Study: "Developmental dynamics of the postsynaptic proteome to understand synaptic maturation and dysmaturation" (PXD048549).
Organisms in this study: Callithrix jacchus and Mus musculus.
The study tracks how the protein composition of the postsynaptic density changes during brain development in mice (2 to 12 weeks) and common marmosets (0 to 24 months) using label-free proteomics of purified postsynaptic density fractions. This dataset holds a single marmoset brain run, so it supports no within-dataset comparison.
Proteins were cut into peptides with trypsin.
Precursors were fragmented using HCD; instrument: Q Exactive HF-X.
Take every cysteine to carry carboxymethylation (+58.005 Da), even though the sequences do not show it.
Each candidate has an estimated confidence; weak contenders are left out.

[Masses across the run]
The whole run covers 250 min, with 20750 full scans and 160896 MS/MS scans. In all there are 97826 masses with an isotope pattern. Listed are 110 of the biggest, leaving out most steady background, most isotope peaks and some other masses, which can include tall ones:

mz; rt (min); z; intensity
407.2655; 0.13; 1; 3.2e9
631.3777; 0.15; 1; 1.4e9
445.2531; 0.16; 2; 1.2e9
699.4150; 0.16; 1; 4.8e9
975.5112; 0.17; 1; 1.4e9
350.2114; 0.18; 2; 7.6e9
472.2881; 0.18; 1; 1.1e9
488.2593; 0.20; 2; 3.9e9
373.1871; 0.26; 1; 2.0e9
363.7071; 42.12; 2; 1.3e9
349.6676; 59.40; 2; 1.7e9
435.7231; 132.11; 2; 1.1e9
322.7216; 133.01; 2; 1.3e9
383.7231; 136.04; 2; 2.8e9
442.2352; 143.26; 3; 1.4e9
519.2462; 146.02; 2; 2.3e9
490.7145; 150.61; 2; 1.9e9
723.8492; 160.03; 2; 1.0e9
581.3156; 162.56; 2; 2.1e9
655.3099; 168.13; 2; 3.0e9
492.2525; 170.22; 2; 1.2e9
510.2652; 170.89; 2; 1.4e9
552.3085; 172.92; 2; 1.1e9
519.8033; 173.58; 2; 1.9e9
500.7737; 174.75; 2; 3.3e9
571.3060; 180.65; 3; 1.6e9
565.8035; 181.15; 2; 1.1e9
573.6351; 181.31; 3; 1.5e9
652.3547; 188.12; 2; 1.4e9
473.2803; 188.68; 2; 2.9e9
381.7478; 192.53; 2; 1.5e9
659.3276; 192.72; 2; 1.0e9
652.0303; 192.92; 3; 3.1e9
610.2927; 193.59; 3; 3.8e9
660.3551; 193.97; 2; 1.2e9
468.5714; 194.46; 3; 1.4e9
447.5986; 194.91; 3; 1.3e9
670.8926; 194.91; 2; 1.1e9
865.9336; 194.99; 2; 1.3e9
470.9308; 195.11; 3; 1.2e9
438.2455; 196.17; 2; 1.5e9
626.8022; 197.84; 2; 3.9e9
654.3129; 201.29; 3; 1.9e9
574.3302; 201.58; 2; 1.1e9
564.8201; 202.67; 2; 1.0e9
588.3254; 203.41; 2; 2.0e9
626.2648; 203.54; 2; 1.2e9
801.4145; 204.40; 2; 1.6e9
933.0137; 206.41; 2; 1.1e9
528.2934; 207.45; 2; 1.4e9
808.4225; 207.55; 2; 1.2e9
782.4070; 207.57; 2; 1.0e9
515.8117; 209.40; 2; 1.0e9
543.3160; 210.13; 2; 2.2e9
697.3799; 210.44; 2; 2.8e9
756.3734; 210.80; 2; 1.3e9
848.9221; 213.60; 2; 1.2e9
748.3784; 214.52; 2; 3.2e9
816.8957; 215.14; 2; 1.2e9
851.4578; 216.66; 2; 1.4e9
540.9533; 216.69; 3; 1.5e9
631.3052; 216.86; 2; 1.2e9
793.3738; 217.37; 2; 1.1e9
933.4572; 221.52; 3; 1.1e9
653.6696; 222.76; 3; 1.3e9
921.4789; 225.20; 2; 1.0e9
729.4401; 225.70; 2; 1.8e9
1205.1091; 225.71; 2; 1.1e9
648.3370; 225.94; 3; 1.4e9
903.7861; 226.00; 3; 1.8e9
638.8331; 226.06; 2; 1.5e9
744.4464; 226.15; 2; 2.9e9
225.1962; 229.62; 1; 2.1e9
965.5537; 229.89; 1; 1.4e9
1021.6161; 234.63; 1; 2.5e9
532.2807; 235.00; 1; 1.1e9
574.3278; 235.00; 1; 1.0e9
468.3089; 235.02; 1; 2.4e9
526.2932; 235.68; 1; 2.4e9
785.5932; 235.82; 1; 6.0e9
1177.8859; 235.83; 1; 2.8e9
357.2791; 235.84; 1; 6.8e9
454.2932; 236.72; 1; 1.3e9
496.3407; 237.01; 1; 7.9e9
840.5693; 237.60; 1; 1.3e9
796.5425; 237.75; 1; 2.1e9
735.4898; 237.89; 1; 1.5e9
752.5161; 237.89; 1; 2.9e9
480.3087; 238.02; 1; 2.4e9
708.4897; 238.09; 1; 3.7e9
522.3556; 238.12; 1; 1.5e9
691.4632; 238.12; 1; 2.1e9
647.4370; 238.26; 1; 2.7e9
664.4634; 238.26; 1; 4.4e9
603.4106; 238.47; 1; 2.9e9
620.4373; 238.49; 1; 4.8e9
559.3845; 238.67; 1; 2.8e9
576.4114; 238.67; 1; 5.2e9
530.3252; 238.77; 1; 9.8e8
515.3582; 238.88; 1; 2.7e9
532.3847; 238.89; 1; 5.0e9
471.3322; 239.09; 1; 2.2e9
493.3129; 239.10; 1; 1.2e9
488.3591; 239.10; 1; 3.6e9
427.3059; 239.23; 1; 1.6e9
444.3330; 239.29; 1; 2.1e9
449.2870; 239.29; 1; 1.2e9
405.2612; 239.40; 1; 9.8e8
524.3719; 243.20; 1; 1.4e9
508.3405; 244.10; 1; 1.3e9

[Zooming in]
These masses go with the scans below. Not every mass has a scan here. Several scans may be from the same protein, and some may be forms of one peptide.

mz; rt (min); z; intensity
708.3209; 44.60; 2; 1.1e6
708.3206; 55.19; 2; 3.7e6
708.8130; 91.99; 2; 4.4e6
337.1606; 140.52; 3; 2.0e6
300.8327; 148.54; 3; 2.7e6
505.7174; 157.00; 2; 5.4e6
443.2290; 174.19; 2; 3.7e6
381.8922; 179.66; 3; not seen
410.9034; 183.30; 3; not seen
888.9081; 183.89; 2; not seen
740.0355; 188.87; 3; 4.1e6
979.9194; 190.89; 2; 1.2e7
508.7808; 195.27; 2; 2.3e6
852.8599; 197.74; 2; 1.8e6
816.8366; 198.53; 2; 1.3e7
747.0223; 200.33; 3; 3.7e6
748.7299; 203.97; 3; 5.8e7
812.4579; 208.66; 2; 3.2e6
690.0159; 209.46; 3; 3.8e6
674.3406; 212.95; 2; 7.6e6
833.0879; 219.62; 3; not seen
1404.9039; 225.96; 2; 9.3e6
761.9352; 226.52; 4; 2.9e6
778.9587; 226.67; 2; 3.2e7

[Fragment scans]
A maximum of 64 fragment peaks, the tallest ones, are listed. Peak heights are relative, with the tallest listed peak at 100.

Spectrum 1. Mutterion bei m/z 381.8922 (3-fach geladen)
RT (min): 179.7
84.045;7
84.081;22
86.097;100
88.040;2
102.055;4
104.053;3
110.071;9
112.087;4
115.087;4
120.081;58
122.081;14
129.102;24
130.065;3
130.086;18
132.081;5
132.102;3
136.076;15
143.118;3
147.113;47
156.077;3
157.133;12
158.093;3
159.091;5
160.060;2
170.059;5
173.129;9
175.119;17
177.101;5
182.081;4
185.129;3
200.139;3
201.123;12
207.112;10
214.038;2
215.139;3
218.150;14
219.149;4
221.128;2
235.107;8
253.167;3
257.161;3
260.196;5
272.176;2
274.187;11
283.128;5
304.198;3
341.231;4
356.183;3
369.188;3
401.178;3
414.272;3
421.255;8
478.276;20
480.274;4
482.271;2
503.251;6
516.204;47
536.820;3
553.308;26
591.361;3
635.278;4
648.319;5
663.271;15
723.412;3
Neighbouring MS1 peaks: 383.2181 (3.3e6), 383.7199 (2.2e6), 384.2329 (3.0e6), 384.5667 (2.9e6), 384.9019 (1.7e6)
Peaks accounted for: 175.12 (y1), 274.19 (y2), 421.26 (y3), 478.28 (y4), 591.36 (y5), 480.27 (y8^2), 536.82 (y9^2), 185.13 (b2), 341.23 (b3), 553.31 (b5), 723.41 (b7), 158.09 (y1-NH3), 257.16 (y2-NH3), 157.13 (a2), 369.19 (internal RPD), 482.27 (internal LRPD), 86.10 (L/I immonium), 88.04 (D immonium), 112.09 (R-NH3 immonium), 120.08 (F immonium)
Hits:
1) ALRPDLGFVR	confident, 99%

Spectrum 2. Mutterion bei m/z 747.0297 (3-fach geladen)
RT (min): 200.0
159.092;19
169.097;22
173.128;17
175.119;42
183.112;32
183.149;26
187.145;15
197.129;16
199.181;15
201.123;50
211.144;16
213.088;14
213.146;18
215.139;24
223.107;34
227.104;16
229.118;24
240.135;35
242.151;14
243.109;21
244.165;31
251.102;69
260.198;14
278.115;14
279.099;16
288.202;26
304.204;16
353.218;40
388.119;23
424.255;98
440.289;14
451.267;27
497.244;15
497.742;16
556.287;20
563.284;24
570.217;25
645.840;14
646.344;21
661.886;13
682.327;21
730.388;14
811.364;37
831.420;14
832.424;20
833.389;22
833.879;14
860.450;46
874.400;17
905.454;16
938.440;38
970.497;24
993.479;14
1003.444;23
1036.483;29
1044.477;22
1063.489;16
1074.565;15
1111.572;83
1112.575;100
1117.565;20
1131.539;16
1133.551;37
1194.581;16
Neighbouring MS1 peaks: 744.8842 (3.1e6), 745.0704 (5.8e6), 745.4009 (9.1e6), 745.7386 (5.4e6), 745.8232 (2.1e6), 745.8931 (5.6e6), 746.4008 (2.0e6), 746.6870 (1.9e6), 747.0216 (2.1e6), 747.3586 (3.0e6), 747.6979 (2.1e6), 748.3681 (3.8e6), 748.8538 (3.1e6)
Peaks accounted for: 175.12 (y1), 874.40 (y7), 1003.44 (y8), 1131.54 (y9), 938.44 (y15^2), 1063.49 (y17^2), 201.12 (b2), 183.11 (b2-H2O), 173.13 (a2)
Hits:
1) LSYPLEEFEKENQQEEAR	fairly confident, 90%

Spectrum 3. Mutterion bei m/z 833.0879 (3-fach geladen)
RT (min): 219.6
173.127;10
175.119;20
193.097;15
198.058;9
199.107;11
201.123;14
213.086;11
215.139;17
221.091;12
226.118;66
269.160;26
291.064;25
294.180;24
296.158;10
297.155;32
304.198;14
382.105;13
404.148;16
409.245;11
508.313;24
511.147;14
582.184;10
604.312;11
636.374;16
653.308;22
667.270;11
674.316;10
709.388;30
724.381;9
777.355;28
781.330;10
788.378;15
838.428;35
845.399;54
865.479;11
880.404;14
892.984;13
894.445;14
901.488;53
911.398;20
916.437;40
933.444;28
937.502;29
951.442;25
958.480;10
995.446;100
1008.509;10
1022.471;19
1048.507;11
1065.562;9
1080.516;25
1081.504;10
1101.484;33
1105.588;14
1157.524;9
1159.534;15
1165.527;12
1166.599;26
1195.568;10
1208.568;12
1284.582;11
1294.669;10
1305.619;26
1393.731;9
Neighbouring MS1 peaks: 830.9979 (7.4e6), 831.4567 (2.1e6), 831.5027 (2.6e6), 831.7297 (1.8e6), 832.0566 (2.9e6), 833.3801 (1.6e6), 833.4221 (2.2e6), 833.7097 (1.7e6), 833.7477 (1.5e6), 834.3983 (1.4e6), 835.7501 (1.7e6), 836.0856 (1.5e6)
Peaks accounted for: 294.18 (y2), 508.31 (y4), 709.39 (y7), 838.43 (y8), 937.50 (y9), 1065.56 (y10), 1166.60 (y11), 1294.67 (y12), 1393.73 (y13), 901.49 (y17^2), 221.09 (b2), 382.11 (b3), 511.15 (b4), 892.98 (y17-NH3^2), 193.10 (a2), 296.16 (internal PPT), 404.15 (internal CEI), 409.25 (internal PPTL), 636.37 (internal PPTLVQ)
Hits:
1) GYCEIAPPTLVQTQVEGGSTLFK picked at isotope +1	confident, 99%

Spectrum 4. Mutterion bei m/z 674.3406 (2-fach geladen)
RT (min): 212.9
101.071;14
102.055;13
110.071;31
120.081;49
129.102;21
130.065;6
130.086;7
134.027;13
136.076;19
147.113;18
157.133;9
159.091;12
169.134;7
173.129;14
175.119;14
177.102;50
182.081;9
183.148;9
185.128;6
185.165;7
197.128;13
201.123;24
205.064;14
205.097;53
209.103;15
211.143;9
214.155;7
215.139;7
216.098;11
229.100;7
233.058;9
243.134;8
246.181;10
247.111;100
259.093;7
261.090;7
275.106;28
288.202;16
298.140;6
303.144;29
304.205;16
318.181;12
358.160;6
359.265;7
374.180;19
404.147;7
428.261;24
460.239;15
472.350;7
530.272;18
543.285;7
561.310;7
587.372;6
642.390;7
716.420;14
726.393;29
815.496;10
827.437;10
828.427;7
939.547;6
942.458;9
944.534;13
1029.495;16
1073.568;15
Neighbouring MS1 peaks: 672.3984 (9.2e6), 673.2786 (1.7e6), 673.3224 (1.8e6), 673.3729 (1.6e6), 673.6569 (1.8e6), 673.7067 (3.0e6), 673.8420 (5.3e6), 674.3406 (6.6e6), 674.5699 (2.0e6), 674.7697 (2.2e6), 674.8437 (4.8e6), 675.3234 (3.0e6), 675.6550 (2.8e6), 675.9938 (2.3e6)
Peaks accounted for: 147.11 (y1), 246.18 (y2), 359.27 (y3), 472.35 (y4), 587.37 (y5), 716.42 (y6), 815.50 (y7), 944.53 (y8), 1073.57 (y9), 275.11 (b2), 404.15 (b3), 129.10 (y1-H2O), 130.09 (y1-NH3), 134.03 (a1), 247.11 (a2), 358.16 (internal EEV), 102.06 (E immonium)
Hits:
1) CLEEVEDLIVK	confident, 99%

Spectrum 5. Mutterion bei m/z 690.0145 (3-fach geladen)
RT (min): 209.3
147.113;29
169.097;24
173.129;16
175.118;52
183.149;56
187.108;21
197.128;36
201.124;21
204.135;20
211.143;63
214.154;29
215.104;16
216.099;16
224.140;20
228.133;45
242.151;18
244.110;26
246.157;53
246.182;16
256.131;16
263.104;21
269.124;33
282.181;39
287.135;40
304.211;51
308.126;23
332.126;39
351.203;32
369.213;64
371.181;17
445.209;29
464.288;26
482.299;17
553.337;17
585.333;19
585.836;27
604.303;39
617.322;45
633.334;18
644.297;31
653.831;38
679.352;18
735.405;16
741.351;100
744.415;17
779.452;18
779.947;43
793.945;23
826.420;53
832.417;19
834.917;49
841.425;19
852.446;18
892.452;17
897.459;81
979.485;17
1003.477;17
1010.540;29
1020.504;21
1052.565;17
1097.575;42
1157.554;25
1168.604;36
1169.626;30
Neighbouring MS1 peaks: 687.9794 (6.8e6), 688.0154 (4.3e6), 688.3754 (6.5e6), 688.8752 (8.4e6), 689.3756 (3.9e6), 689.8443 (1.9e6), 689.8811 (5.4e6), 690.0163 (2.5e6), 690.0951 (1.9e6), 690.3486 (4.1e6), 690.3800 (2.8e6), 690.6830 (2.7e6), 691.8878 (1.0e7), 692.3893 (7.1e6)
Peaks accounted for: 147.11 (y1), 892.45 (y8), 1020.50 (y9), 1157.55 (y10), 834.92 (y15^2), 287.14 (b3), 201.12 (y2-NH3), 1003.48 (y9-NH3), 269.12 (b3-H2O)
Hits:
1) ASQLPAETLHQITELCGAK	fairly confident, 90%

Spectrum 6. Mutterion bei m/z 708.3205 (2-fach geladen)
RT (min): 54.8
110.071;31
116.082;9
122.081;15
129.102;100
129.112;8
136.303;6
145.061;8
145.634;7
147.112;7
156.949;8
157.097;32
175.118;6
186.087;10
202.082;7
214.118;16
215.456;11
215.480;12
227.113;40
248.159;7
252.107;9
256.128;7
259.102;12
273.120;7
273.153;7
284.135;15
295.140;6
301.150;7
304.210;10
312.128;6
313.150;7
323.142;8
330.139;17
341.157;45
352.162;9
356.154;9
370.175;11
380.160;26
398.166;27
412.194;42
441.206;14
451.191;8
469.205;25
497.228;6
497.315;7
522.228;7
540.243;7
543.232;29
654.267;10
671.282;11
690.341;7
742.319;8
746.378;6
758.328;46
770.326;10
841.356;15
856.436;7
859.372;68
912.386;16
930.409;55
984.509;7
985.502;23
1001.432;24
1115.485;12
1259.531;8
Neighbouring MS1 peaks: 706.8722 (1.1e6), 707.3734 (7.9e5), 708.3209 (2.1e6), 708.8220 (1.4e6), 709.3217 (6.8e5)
Peaks accounted for: 227.11 (y2), 284.14 (y3), 341.16 (y4), 412.19 (y5), 543.23 (y6), 758.33 (y8), 859.37 (y9), 930.41 (y10), 1115.49 (y12), 1259.53 (y14), 157.10 (b2), 214.12 (b3), 301.15 (b4), 654.27 (y7-NH3), 841.36 (y9-H2O), 398.17 (b5-NH3), 469.21 (b6-NH3), 540.24 (b7-NH3), 129.10 (a2), 145.06 (internal GS), 186.09 (internal NA), 202.08 (internal SN), 252.11 (internal GGH), 259.10 (internal GSN), 273.12 (internal SNA), 330.14 (internal GSNA), 110.07 (H immonium)
Hits:
1) GVGSNAATSQMAGGHA	confident, 99%

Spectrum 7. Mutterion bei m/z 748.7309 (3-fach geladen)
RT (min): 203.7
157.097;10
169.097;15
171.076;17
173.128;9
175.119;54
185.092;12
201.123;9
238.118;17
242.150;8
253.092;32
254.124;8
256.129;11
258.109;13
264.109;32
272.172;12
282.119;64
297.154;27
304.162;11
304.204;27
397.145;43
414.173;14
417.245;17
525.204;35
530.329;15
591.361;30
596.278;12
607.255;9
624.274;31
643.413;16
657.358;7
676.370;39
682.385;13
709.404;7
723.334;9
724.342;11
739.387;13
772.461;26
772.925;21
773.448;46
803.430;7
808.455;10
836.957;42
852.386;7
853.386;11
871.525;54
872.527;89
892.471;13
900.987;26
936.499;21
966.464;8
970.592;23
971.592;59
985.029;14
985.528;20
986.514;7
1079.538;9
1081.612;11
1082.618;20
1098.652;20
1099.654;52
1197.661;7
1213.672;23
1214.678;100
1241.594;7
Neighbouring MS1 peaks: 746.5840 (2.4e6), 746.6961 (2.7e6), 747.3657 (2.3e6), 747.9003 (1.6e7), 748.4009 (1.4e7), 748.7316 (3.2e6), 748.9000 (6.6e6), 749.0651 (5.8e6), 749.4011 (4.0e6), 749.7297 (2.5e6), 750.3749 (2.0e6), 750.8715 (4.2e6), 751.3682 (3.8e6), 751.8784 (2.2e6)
Peaks accounted for: 175.12 (y1), 591.36 (y5), 803.43 (y7), 772.93 (y15^2), 808.46 (y16^2), 836.96 (y17^2), 900.99 (y18^2), 936.50 (y19^2), 985.03 (y20^2), 1213.67 (y11-NH3), 892.47 (y18-NH3^2), 171.08 (b2-H2O), 258.11 (b3-H2O), 985.53 (y20^2+i)
Hits:
1) TSSPAQGAGASVSALRPDLGFVR	fairly confident, 90%
Another precursor seems to contribute: SGHDQVVELLLER/2 at m/z 747.90, with 282.12 (b3), 304.16 (y2), 397.15 (b4), 417.25 (y3), 525.20 (b5), 530.33 (y4), 624.27 (b6), 643.41 (y5), 723.33 (b7), 852.39 (b8), 871.53 (y7), 970.59 (y8), 1098.65 (y9)

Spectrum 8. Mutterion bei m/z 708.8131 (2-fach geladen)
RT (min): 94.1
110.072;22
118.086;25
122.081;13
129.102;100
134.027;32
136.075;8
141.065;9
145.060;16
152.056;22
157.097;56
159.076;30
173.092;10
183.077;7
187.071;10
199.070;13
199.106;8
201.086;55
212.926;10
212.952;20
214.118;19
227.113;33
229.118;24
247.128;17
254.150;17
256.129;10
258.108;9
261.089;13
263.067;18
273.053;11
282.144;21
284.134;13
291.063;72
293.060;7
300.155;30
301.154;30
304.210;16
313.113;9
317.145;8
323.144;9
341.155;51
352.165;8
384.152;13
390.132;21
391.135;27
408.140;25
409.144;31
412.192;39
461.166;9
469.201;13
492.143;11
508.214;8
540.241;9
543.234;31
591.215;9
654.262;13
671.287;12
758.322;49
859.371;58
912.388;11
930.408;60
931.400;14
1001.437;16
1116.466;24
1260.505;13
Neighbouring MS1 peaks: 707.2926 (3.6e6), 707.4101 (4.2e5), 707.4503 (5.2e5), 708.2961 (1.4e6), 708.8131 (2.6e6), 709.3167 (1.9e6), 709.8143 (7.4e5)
Relative to scan 6, this peptide measures about 0.99 Da heavier. The peaks in common include that scan's y2, y3, y4, y5, y6, y8, y9 and y10. Shifted by that mass: scan 6's y12 to 1116.47, y14 to 1260.51.
Peaks accounted for: 227.11 (y2), 284.13 (y3), 341.16 (y4), 412.19 (y5), 543.23 (y6), 671.29 (y7), 758.32 (y8), 859.37 (y9), 930.41 (y10), 1001.44 (y11), 1116.47 (y12), 1260.51 (y14), 157.10 (b2), 214.12 (b3), 301.15 (b4), 323.14 (y4-H2O), 654.26 (y7-NH3), 912.39 (y10-H2O), 469.20 (b6-H2O), 540.24 (b7-H2O), 129.10 (a2), 145.06 (internal GS), 159.08 (internal N(+0.98)A-CO), 173.09 (internal AT), 187.07 (internal N(+0.98)A), 258.11 (internal N(+0.98)AA), 317.15 (internal TSQ), 110.07 (H immonium)
Hits:
1) GVGSN(+0.98)AATSQMAGGHA	confident, 99%

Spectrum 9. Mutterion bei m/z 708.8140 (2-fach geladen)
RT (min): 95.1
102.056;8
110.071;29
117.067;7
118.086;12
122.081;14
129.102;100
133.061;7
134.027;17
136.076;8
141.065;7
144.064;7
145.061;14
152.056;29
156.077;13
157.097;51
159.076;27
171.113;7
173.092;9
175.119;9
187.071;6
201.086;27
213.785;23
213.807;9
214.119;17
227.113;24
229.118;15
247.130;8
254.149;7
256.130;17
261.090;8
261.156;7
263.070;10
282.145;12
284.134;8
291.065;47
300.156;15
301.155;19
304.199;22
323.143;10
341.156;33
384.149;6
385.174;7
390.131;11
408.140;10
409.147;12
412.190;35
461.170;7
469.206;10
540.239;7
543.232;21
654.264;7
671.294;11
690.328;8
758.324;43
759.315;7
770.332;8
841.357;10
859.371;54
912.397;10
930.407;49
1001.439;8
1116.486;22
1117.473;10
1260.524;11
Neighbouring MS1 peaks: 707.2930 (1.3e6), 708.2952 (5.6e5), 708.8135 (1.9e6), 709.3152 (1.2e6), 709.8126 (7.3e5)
Same precursor as scan 8. The peaks in common include that scan's y6, y7, y8, y9, y10, y11, y12 and y14.
Peaks accounted for: 227.11 (y2), 284.13 (y3), 341.16 (y4), 412.19 (y5), 543.23 (y6), 671.29 (y7), 758.32 (y8), 859.37 (y9), 930.41 (y10), 1001.44 (y11), 1116.49 (y12), 1260.52 (y14), 157.10 (b2), 214.12 (b3), 301.16 (b4), 323.14 (y4-H2O), 654.26 (y7-NH3), 841.36 (y9-H2O), 912.40 (y10-H2O), 469.21 (b6-H2O), 540.24 (b7-H2O), 129.10 (a2), 117.07 (internal GS-CO), 145.06 (internal GS), 159.08 (internal N(+0.98)A-CO), 173.09 (internal AT), 187.07 (internal N(+0.98)A), 110.07 (H immonium)
Hits:
1) GVGSN(+0.98)AATSQMAGGHA	confident, 98%

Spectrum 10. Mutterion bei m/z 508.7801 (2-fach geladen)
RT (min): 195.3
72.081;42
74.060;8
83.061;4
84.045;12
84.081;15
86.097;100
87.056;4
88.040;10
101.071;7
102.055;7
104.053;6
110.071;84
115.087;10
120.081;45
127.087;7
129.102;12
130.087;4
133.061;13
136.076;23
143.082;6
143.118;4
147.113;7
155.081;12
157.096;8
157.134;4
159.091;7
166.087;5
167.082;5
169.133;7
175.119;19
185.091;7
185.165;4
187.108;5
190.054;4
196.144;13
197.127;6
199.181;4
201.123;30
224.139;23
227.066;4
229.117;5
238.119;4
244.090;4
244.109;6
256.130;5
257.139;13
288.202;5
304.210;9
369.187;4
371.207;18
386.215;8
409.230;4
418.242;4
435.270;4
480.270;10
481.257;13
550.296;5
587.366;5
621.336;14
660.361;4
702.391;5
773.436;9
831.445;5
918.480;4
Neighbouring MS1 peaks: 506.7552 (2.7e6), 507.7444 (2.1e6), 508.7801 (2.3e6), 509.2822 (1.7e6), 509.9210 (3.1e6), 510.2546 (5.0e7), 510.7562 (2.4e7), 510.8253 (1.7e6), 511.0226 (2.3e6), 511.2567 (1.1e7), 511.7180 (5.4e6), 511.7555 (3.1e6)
Peaks accounted for: 175.12 (y1), 435.27 (y3), 550.30 (y4), 621.34 (y5), 409.23 (y7^2), 143.08 (b2), 418.24 (y3-NH3), 702.39 (y6-H2O), 115.09 (a2), 72.08 (V immonium), 86.10 (L/I immonium), 88.04 (D immonium), 120.08 (F immonium)
Hits:
1) AAGPVADLFR	fairly confident, 85%
2) none of these	doubtful, 15%

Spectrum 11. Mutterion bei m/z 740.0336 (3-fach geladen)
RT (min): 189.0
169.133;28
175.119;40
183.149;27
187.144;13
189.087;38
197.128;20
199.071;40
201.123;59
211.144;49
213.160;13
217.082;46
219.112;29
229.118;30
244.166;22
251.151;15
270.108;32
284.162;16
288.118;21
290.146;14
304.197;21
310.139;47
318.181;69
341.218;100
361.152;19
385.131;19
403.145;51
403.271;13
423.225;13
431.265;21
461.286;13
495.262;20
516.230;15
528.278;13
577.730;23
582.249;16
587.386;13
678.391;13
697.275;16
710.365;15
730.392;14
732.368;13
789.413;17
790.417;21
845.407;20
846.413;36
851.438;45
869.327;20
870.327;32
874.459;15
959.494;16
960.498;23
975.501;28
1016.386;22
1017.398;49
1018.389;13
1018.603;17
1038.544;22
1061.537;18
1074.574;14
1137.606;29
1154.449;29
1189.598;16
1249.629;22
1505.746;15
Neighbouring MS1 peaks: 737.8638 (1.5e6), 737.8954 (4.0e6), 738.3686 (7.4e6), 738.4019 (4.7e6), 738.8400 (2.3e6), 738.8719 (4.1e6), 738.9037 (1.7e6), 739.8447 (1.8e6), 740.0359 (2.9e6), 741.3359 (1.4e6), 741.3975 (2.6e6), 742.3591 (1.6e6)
Peaks accounted for: 587.39 (y5), 874.46 (y8), 975.50 (y9), 1074.57 (y10), 1189.60 (y11), 1505.75 (y14), 851.44 (y16^2), 217.08 (b2), 288.12 (b3), 403.15 (b4), 516.23 (b5), 199.07 (b2-H2O), 270.11 (b3-H2O), 385.13 (b4-H2O), 189.09 (a2), 284.16 (internal PVS)
Hits:
1) DTADLPVSTQDVTGDDKQALK picked at isotope +1	confident, 99%

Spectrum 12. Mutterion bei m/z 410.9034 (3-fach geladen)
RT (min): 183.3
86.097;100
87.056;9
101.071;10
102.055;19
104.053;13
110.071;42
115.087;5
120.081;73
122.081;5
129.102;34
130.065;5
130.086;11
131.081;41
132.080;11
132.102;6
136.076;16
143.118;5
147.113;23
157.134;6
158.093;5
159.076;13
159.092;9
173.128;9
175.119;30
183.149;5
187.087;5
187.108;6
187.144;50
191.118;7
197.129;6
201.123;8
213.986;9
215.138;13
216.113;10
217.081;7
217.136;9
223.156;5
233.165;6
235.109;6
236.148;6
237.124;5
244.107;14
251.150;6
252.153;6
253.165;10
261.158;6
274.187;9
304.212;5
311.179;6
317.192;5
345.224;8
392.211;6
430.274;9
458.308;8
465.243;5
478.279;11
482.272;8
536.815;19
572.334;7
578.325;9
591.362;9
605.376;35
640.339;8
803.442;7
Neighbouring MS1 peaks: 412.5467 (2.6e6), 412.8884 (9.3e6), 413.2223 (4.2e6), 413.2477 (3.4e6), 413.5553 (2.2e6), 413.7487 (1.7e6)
Relative to scan 1, the neutral mass is about 87.03 Da heavier. Shared peaks include scan 1's y1, y2, y4, y5 and y9^2. Shifted by that mass: that scan's b5 to 640.34 (b6 here).
Peaks accounted for: 175.12 (y1), 274.19 (y2), 478.28 (y4), 591.36 (y5), 803.44 (y7), 536.82 (y9^2), 572.33 (y10^2), 159.08 (b2), 640.34 (b6), 158.09 (y1-NH3), 131.08 (a2), 482.27 (internal LRPD), 86.10 (L/I immonium), 120.08 (F immonium)
Hits:
1) SALRPDLGFVR	confident, 99%

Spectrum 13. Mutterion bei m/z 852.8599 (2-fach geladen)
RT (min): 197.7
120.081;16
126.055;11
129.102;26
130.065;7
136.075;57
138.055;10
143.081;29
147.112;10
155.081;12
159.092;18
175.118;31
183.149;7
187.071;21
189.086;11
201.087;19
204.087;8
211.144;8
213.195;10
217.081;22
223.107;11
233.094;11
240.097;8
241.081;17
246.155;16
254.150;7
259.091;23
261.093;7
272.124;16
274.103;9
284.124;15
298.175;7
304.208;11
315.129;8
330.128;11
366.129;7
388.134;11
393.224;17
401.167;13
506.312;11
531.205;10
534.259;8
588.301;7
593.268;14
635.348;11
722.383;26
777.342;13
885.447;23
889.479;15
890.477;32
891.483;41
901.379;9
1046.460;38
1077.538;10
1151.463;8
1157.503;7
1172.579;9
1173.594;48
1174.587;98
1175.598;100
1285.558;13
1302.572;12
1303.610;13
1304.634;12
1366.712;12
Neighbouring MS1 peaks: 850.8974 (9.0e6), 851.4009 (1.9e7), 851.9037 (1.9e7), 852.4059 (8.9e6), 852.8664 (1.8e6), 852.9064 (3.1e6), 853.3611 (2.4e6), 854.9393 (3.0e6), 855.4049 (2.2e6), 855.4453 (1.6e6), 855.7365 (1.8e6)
Peaks accounted for: 175.12 (y1), 246.16 (y2), 393.22 (y3), 506.31 (y4), 635.35 (y5), 722.38 (y6), 885.45 (y7), 1046.46 (y8), 1302.57 (y10), 217.08 (b2), 274.10 (b3), 531.21 (b5), 1157.50 (y9-NH3), 1285.56 (y10-NH3), 189.09 (a2), 315.13 (internal GEQ), 120.08 (F immonium), 136.08 (Y immonium)
Hits:
1) SEGEQQCYSELFAR	confident, 99%

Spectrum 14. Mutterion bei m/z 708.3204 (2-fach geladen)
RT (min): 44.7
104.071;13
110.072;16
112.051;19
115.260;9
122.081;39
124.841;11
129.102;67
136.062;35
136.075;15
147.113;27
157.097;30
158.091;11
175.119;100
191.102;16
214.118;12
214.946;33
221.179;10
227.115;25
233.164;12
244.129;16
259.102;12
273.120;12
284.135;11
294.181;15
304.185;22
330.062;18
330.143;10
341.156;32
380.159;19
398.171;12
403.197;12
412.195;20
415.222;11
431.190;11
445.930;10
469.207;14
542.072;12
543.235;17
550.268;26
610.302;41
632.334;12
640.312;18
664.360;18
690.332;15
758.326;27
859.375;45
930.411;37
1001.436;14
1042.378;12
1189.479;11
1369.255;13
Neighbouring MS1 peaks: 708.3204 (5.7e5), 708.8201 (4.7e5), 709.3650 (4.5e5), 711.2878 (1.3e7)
The same precursor as scan 6, but 10 min earlier. Recurring here: that scan's y2, y3, y4, y5, y6, y8, y9 and y10.
Peaks accounted for: 227.12 (y2), 284.14 (y3), 341.16 (y4), 412.20 (y5), 543.24 (y6), 758.33 (y8), 859.38 (y9), 930.41 (y10), 157.10 (b2), 214.12 (b3), 398.17 (b5-NH3), 469.21 (b6-NH3), 640.31 (b8-H2O), 129.10 (a2), 244.13 (internal VGS), 259.10 (internal GSN), 273.12 (internal SNA), 330.14 (internal GSNA), 110.07 (H immonium)
Hits:
1) GVGSNAATSQMAGGHA	confident, 99%

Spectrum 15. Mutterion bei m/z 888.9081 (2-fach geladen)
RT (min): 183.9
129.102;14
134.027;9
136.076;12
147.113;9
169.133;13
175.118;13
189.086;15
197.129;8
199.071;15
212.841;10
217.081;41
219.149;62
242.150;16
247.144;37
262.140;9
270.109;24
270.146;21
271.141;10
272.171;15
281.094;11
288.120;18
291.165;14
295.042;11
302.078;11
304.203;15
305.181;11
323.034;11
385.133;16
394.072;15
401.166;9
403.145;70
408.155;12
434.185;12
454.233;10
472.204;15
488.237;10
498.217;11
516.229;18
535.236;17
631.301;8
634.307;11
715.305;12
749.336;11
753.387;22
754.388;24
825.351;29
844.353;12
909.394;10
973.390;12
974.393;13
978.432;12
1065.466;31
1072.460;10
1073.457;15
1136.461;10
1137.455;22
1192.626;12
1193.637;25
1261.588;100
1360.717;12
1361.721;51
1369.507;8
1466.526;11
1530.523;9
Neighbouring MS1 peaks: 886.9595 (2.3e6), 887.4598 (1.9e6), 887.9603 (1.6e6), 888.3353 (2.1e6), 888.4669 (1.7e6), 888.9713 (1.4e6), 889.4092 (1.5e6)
Peaks accounted for: 147.11 (y1), 262.14 (y2), 434.19 (y4), 535.24 (y5), 634.31 (y6), 749.34 (y7), 978.43 (y9), 1065.47 (y10), 1261.59 (y12), 631.30 (y12^2), 217.08 (b2), 288.12 (b3), 403.15 (b4), 516.23 (b5), 129.10 (y1-H2O), 199.07 (b2-H2O), 270.11 (b3-H2O), 385.13 (b4-H2O), 498.22 (b5-H2O), 189.09 (a2), 488.24 (a5)
Hits:
1) DTADLPVSTQDVTGDDK	confident, 99%
Another precursor seems to contribute: VFCCAYEENM(+15.99)YGSK/2 at m/z 888.33, with 247.14 (b2), 291.17 (y3), 408.16 (b3), 454.23 (y4), 715.31 (y6), 844.35 (y7), 973.39 (y8), 1136.46 (y9)

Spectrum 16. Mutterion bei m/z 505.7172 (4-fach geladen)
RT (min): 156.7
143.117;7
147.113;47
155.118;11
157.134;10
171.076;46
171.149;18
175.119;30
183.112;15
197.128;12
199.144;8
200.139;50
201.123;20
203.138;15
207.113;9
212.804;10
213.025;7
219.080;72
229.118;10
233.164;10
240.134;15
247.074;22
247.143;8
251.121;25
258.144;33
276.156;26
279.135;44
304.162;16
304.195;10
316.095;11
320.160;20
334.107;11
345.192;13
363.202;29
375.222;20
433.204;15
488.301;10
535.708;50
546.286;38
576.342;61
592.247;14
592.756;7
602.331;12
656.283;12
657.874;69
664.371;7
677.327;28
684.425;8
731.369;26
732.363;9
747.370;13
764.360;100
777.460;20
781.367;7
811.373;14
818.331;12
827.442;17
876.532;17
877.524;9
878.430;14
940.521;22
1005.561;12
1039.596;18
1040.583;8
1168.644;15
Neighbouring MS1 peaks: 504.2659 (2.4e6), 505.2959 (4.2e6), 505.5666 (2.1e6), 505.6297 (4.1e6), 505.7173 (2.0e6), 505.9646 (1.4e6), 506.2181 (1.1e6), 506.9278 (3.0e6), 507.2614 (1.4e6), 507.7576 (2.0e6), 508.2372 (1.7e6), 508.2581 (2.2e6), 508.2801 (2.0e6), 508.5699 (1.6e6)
Peaks accounted for: no ion series assigned
Hits: none found

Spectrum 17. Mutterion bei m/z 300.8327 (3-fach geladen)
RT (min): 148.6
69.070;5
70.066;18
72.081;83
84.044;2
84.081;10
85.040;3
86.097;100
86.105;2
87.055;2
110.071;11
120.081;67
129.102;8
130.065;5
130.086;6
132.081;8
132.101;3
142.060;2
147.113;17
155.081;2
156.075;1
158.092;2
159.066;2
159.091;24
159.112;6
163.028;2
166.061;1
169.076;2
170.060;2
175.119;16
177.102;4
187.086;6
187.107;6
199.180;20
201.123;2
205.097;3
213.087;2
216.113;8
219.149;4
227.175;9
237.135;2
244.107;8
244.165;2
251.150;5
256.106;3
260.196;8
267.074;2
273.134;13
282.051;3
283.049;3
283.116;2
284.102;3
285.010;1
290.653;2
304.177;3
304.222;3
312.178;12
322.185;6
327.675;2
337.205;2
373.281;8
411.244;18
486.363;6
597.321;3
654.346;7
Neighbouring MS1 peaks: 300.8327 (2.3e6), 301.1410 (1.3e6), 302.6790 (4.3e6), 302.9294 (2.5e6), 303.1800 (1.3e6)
Peaks accounted for: 175.12 (y1), 312.18 (y2), 411.24 (y3), 597.32 (y4), 654.35 (y5), 327.68 (y5^2), 158.09 (y1-NH3), 290.65 (y4-NH3^2), 219.15 (a2), 177.10 (internal FG-CO), 205.10 (internal FG), 216.11 (internal GW-CO), 237.14 (internal VH), 244.11 (internal GW), 72.08 (V immonium), 110.07 (H immonium), 120.08 (F immonium), 159.09 (W immonium)
Hits:
1) VFGWVHR	leaning, 80%
2) none of these	doubtful, 20%

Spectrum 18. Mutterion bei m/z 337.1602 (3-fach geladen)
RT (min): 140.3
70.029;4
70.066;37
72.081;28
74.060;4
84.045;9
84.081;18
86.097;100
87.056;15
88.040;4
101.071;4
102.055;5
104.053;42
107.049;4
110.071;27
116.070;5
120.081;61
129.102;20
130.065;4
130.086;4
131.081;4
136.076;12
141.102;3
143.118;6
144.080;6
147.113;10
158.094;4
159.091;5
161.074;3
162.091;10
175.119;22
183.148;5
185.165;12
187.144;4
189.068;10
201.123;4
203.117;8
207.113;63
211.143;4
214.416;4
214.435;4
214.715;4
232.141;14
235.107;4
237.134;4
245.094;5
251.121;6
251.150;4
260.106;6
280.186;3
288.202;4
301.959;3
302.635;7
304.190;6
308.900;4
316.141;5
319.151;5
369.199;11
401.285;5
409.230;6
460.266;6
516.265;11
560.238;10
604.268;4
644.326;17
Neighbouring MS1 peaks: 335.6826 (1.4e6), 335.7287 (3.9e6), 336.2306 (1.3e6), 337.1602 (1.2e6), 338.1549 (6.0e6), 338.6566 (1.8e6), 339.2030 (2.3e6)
Peaks accounted for: 175.12 (y1), 232.14 (y2), 369.20 (y3), 516.27 (y4), 644.33 (y6), 235.11 (b2), 158.09 (y1-NH3), 207.11 (a2), 260.11 (internal MGA), 104.05 (M immonium), 110.07 (H immonium), 120.08 (F immonium)
Hits:
1) SFMGAFHGR	fairly confident, 85%
2) none of these	doubtful, 15%

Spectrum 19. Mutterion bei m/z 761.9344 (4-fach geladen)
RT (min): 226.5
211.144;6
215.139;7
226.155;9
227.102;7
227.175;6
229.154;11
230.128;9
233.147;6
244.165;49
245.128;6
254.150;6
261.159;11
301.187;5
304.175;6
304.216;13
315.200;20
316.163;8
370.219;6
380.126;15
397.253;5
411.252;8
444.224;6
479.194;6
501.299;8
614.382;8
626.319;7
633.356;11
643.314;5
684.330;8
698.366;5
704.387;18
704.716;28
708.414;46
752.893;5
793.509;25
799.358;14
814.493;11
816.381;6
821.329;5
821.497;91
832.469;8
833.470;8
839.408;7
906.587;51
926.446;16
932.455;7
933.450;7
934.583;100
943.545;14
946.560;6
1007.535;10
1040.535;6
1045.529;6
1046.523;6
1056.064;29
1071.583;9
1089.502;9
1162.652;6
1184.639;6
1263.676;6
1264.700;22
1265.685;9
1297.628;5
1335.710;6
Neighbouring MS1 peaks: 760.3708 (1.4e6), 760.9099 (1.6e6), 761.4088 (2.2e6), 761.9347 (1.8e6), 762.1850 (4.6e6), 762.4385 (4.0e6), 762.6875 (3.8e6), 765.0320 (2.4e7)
Peaks accounted for: 244.17 (y2), 315.20 (y3), 501.30 (y5), 614.38 (y6), 814.49 (y8), 943.55 (y9), 1007.54 (y18^2), 1056.06 (y19^2), 704.39 (y19^3), 370.22 (b3), 708.41 (b7), 821.50 (b8), 411.25 (b8^2), 934.58 (b9), 226.16 (y2-H2O), 906.59 (a9), 211.14 (internal LP), 227.10 (internal PE), 227.18 (internal IL), 684.33 (internal PPENFV), 704.72 (y19^3+i)
Hits:
1) VNRPALGILPPENFVDKLQESLLSVAPK	fairly confident, 90%

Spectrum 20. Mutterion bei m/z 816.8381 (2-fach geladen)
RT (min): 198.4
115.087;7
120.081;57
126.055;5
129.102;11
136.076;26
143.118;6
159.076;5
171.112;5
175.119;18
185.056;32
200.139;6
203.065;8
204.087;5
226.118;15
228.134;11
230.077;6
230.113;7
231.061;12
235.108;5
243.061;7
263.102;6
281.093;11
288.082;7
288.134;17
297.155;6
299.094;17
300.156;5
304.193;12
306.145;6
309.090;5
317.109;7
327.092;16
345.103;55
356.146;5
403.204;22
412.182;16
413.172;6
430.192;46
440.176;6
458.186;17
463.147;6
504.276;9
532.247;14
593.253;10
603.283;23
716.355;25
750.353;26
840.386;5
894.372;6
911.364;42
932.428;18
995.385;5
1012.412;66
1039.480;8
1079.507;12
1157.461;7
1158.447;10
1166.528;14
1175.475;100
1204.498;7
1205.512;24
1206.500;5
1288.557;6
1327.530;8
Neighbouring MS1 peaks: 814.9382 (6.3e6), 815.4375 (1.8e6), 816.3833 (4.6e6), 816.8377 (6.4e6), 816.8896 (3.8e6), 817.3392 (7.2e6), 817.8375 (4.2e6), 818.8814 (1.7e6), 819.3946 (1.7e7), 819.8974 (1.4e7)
Peaks accounted for: 175.12 (y1), 504.28 (y4), 716.36 (y6), 932.43 (y8), 1079.51 (y9), 1166.53 (y10), 1327.53 (y11), 159.08 (b2), 306.15 (b3), 288.13 (b3-H2O), 120.08 (F immonium)
Hits:
1) GTFCSFDTPDESIR	fairly confident, 90%
Another precursor seems to contribute: NDGGIYTCFAENNR/2 at m/z 816.34, with 230.08 (b2), 403.20 (y3), 532.25 (y4), 603.28 (y5), 750.35 (y6), 911.36 (y7), 1012.41 (y8), 1175.48 (y9), 1288.56 (y10)

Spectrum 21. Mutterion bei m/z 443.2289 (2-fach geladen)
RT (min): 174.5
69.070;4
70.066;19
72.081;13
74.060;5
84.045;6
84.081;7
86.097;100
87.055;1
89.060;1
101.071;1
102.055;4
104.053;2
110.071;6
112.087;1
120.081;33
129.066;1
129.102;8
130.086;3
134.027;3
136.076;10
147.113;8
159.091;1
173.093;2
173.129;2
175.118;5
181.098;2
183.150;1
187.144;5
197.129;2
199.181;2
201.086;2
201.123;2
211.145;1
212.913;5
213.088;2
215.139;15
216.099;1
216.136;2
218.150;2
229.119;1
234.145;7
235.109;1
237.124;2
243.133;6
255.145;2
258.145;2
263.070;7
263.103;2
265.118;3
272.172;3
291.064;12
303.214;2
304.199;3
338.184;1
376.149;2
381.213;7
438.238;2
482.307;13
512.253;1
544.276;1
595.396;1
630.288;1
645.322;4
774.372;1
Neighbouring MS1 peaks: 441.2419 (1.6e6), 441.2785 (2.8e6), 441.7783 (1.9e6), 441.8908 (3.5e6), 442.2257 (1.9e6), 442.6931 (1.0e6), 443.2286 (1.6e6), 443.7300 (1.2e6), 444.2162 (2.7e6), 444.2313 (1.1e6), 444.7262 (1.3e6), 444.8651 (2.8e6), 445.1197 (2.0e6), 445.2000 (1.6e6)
Peaks accounted for: 175.12 (y1), 272.17 (y2), 482.31 (y4), 595.40 (y5), 291.06 (b2), 255.15 (y2-NH3), 134.03 (a1), 263.07 (a2), 376.15 (a3), 183.15 (internal LP-CO), 211.15 (internal LP), 215.14 (internal EL-CO), 243.13 (internal EL), 70.07 (P immonium), 84.05 (E-H2O immonium), 86.10 (L/I immonium), 102.06 (E immonium), 112.09 (R-NH3 immonium)
Hits:
1) CELPLPR	fairly confident, 90%

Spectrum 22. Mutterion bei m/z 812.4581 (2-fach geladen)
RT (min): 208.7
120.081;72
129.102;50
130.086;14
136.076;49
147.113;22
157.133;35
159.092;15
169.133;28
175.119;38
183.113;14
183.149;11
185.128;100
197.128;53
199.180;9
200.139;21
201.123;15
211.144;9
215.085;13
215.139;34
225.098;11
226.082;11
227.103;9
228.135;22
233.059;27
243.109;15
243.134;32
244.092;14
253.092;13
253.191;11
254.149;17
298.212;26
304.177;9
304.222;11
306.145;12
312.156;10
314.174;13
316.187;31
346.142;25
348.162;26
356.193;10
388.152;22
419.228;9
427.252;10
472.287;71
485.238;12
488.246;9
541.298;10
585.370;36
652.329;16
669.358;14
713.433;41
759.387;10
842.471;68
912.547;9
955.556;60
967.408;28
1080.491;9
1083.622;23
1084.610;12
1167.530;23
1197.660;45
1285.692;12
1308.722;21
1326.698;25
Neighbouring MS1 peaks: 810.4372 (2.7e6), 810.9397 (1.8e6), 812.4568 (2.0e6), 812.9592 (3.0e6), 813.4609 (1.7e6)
Peaks accounted for: 316.19 (y3), 472.29 (y4), 585.37 (y5), 713.43 (y6), 842.47 (y7), 955.56 (y8), 1083.62 (y9), 1197.66 (y10), 1326.70 (y11), 185.13 (b2), 298.21 (b3), 427.25 (b4), 541.30 (b5), 669.36 (b6), 1308.72 (b11), 201.12 (y2-H2O), 652.33 (b6-NH3), 157.13 (a2), 169.13 (internal PV-CO), 197.13 (internal PV), 215.14 (internal LE-CO), 226.08 (internal EN-H2O), 243.11 (internal NQ), 243.13 (internal LE), 244.09 (internal EN), 356.19 (internal NQL), 485.24 (internal LENQ)
Hits:
1) IALENQLEQLRPVT	confident, 99%

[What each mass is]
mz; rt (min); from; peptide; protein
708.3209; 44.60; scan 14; GVGSNAATSQMAGGHA; PLLP
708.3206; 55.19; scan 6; GVGSNAATSQMAGGHA; PLLP
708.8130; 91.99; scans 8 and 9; GVGSN(+0.98)AATSQMAGGHA; PLLP
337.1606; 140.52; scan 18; SFMGAFHGR; ABAT
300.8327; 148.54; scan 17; VFGWVHR (uncertain); NARS1, if the peptide is right
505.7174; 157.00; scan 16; not assigned; -
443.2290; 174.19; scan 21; CELPLPR; REPS2
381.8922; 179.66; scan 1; ALRPDLGFVR; PLLP
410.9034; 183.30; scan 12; SALRPDLGFVR; PLLP
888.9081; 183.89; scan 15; DTADLPVSTQDVTGDDK; REPS2
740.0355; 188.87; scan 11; DTADLPVSTQDVTGDDKQALK picked at isotope +1; REPS2
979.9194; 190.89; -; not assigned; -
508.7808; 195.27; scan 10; AAGPVADLFR; REPS2
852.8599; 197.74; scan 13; SEGEQQCYSELFAR; REPS2
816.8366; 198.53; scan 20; GTFCSFDTPDESIR; ABAT
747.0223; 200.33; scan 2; LSYPLEEFEKENQQEEAR; ABAT
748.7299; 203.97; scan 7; TSSPAQGAGASVSALRPDLGFVR; PLLP
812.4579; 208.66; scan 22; IALENQLEQLRPVT; REPS2
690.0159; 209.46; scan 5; ASQLPAETLHQITELCGAK; REPS2
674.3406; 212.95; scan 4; CLEEVEDLIVK; ABAT
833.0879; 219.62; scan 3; GYCEIAPPTLVQTQVEGGSTLFK picked at isotope +1; NARS1
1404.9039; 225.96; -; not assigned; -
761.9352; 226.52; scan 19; VNRPALGILPPENFVDKLQESLLSVAPK; ABAT
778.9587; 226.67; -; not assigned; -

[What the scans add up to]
- Scans 1, 6, 7, 8, 9, 12 and 14: 4 peptides of Plasmolipin (PLLP, F7H4F3). These scans cover residues 12-34 and 167-182 of its 182 residues.
- Scans 2, 4, 18, 19 and 20: 5 peptides of 4-aminobutyrate aminotransferase, mitochondrial (ABAT, A0A5F4WKJ6). These scans cover residues 162-189, 248-256, 287-315 and 473-486 of its 625 residues.
- Scans 5, 10, 11, 13, 15, 21 and 22: 7 peptides of RALBP1 associated Eps domain containing 2 (REPS2, A0A2R8MF27). These scans cover residues 23-36, 63-91, 124-130, 400-420 and 655-668 of its 670 residues.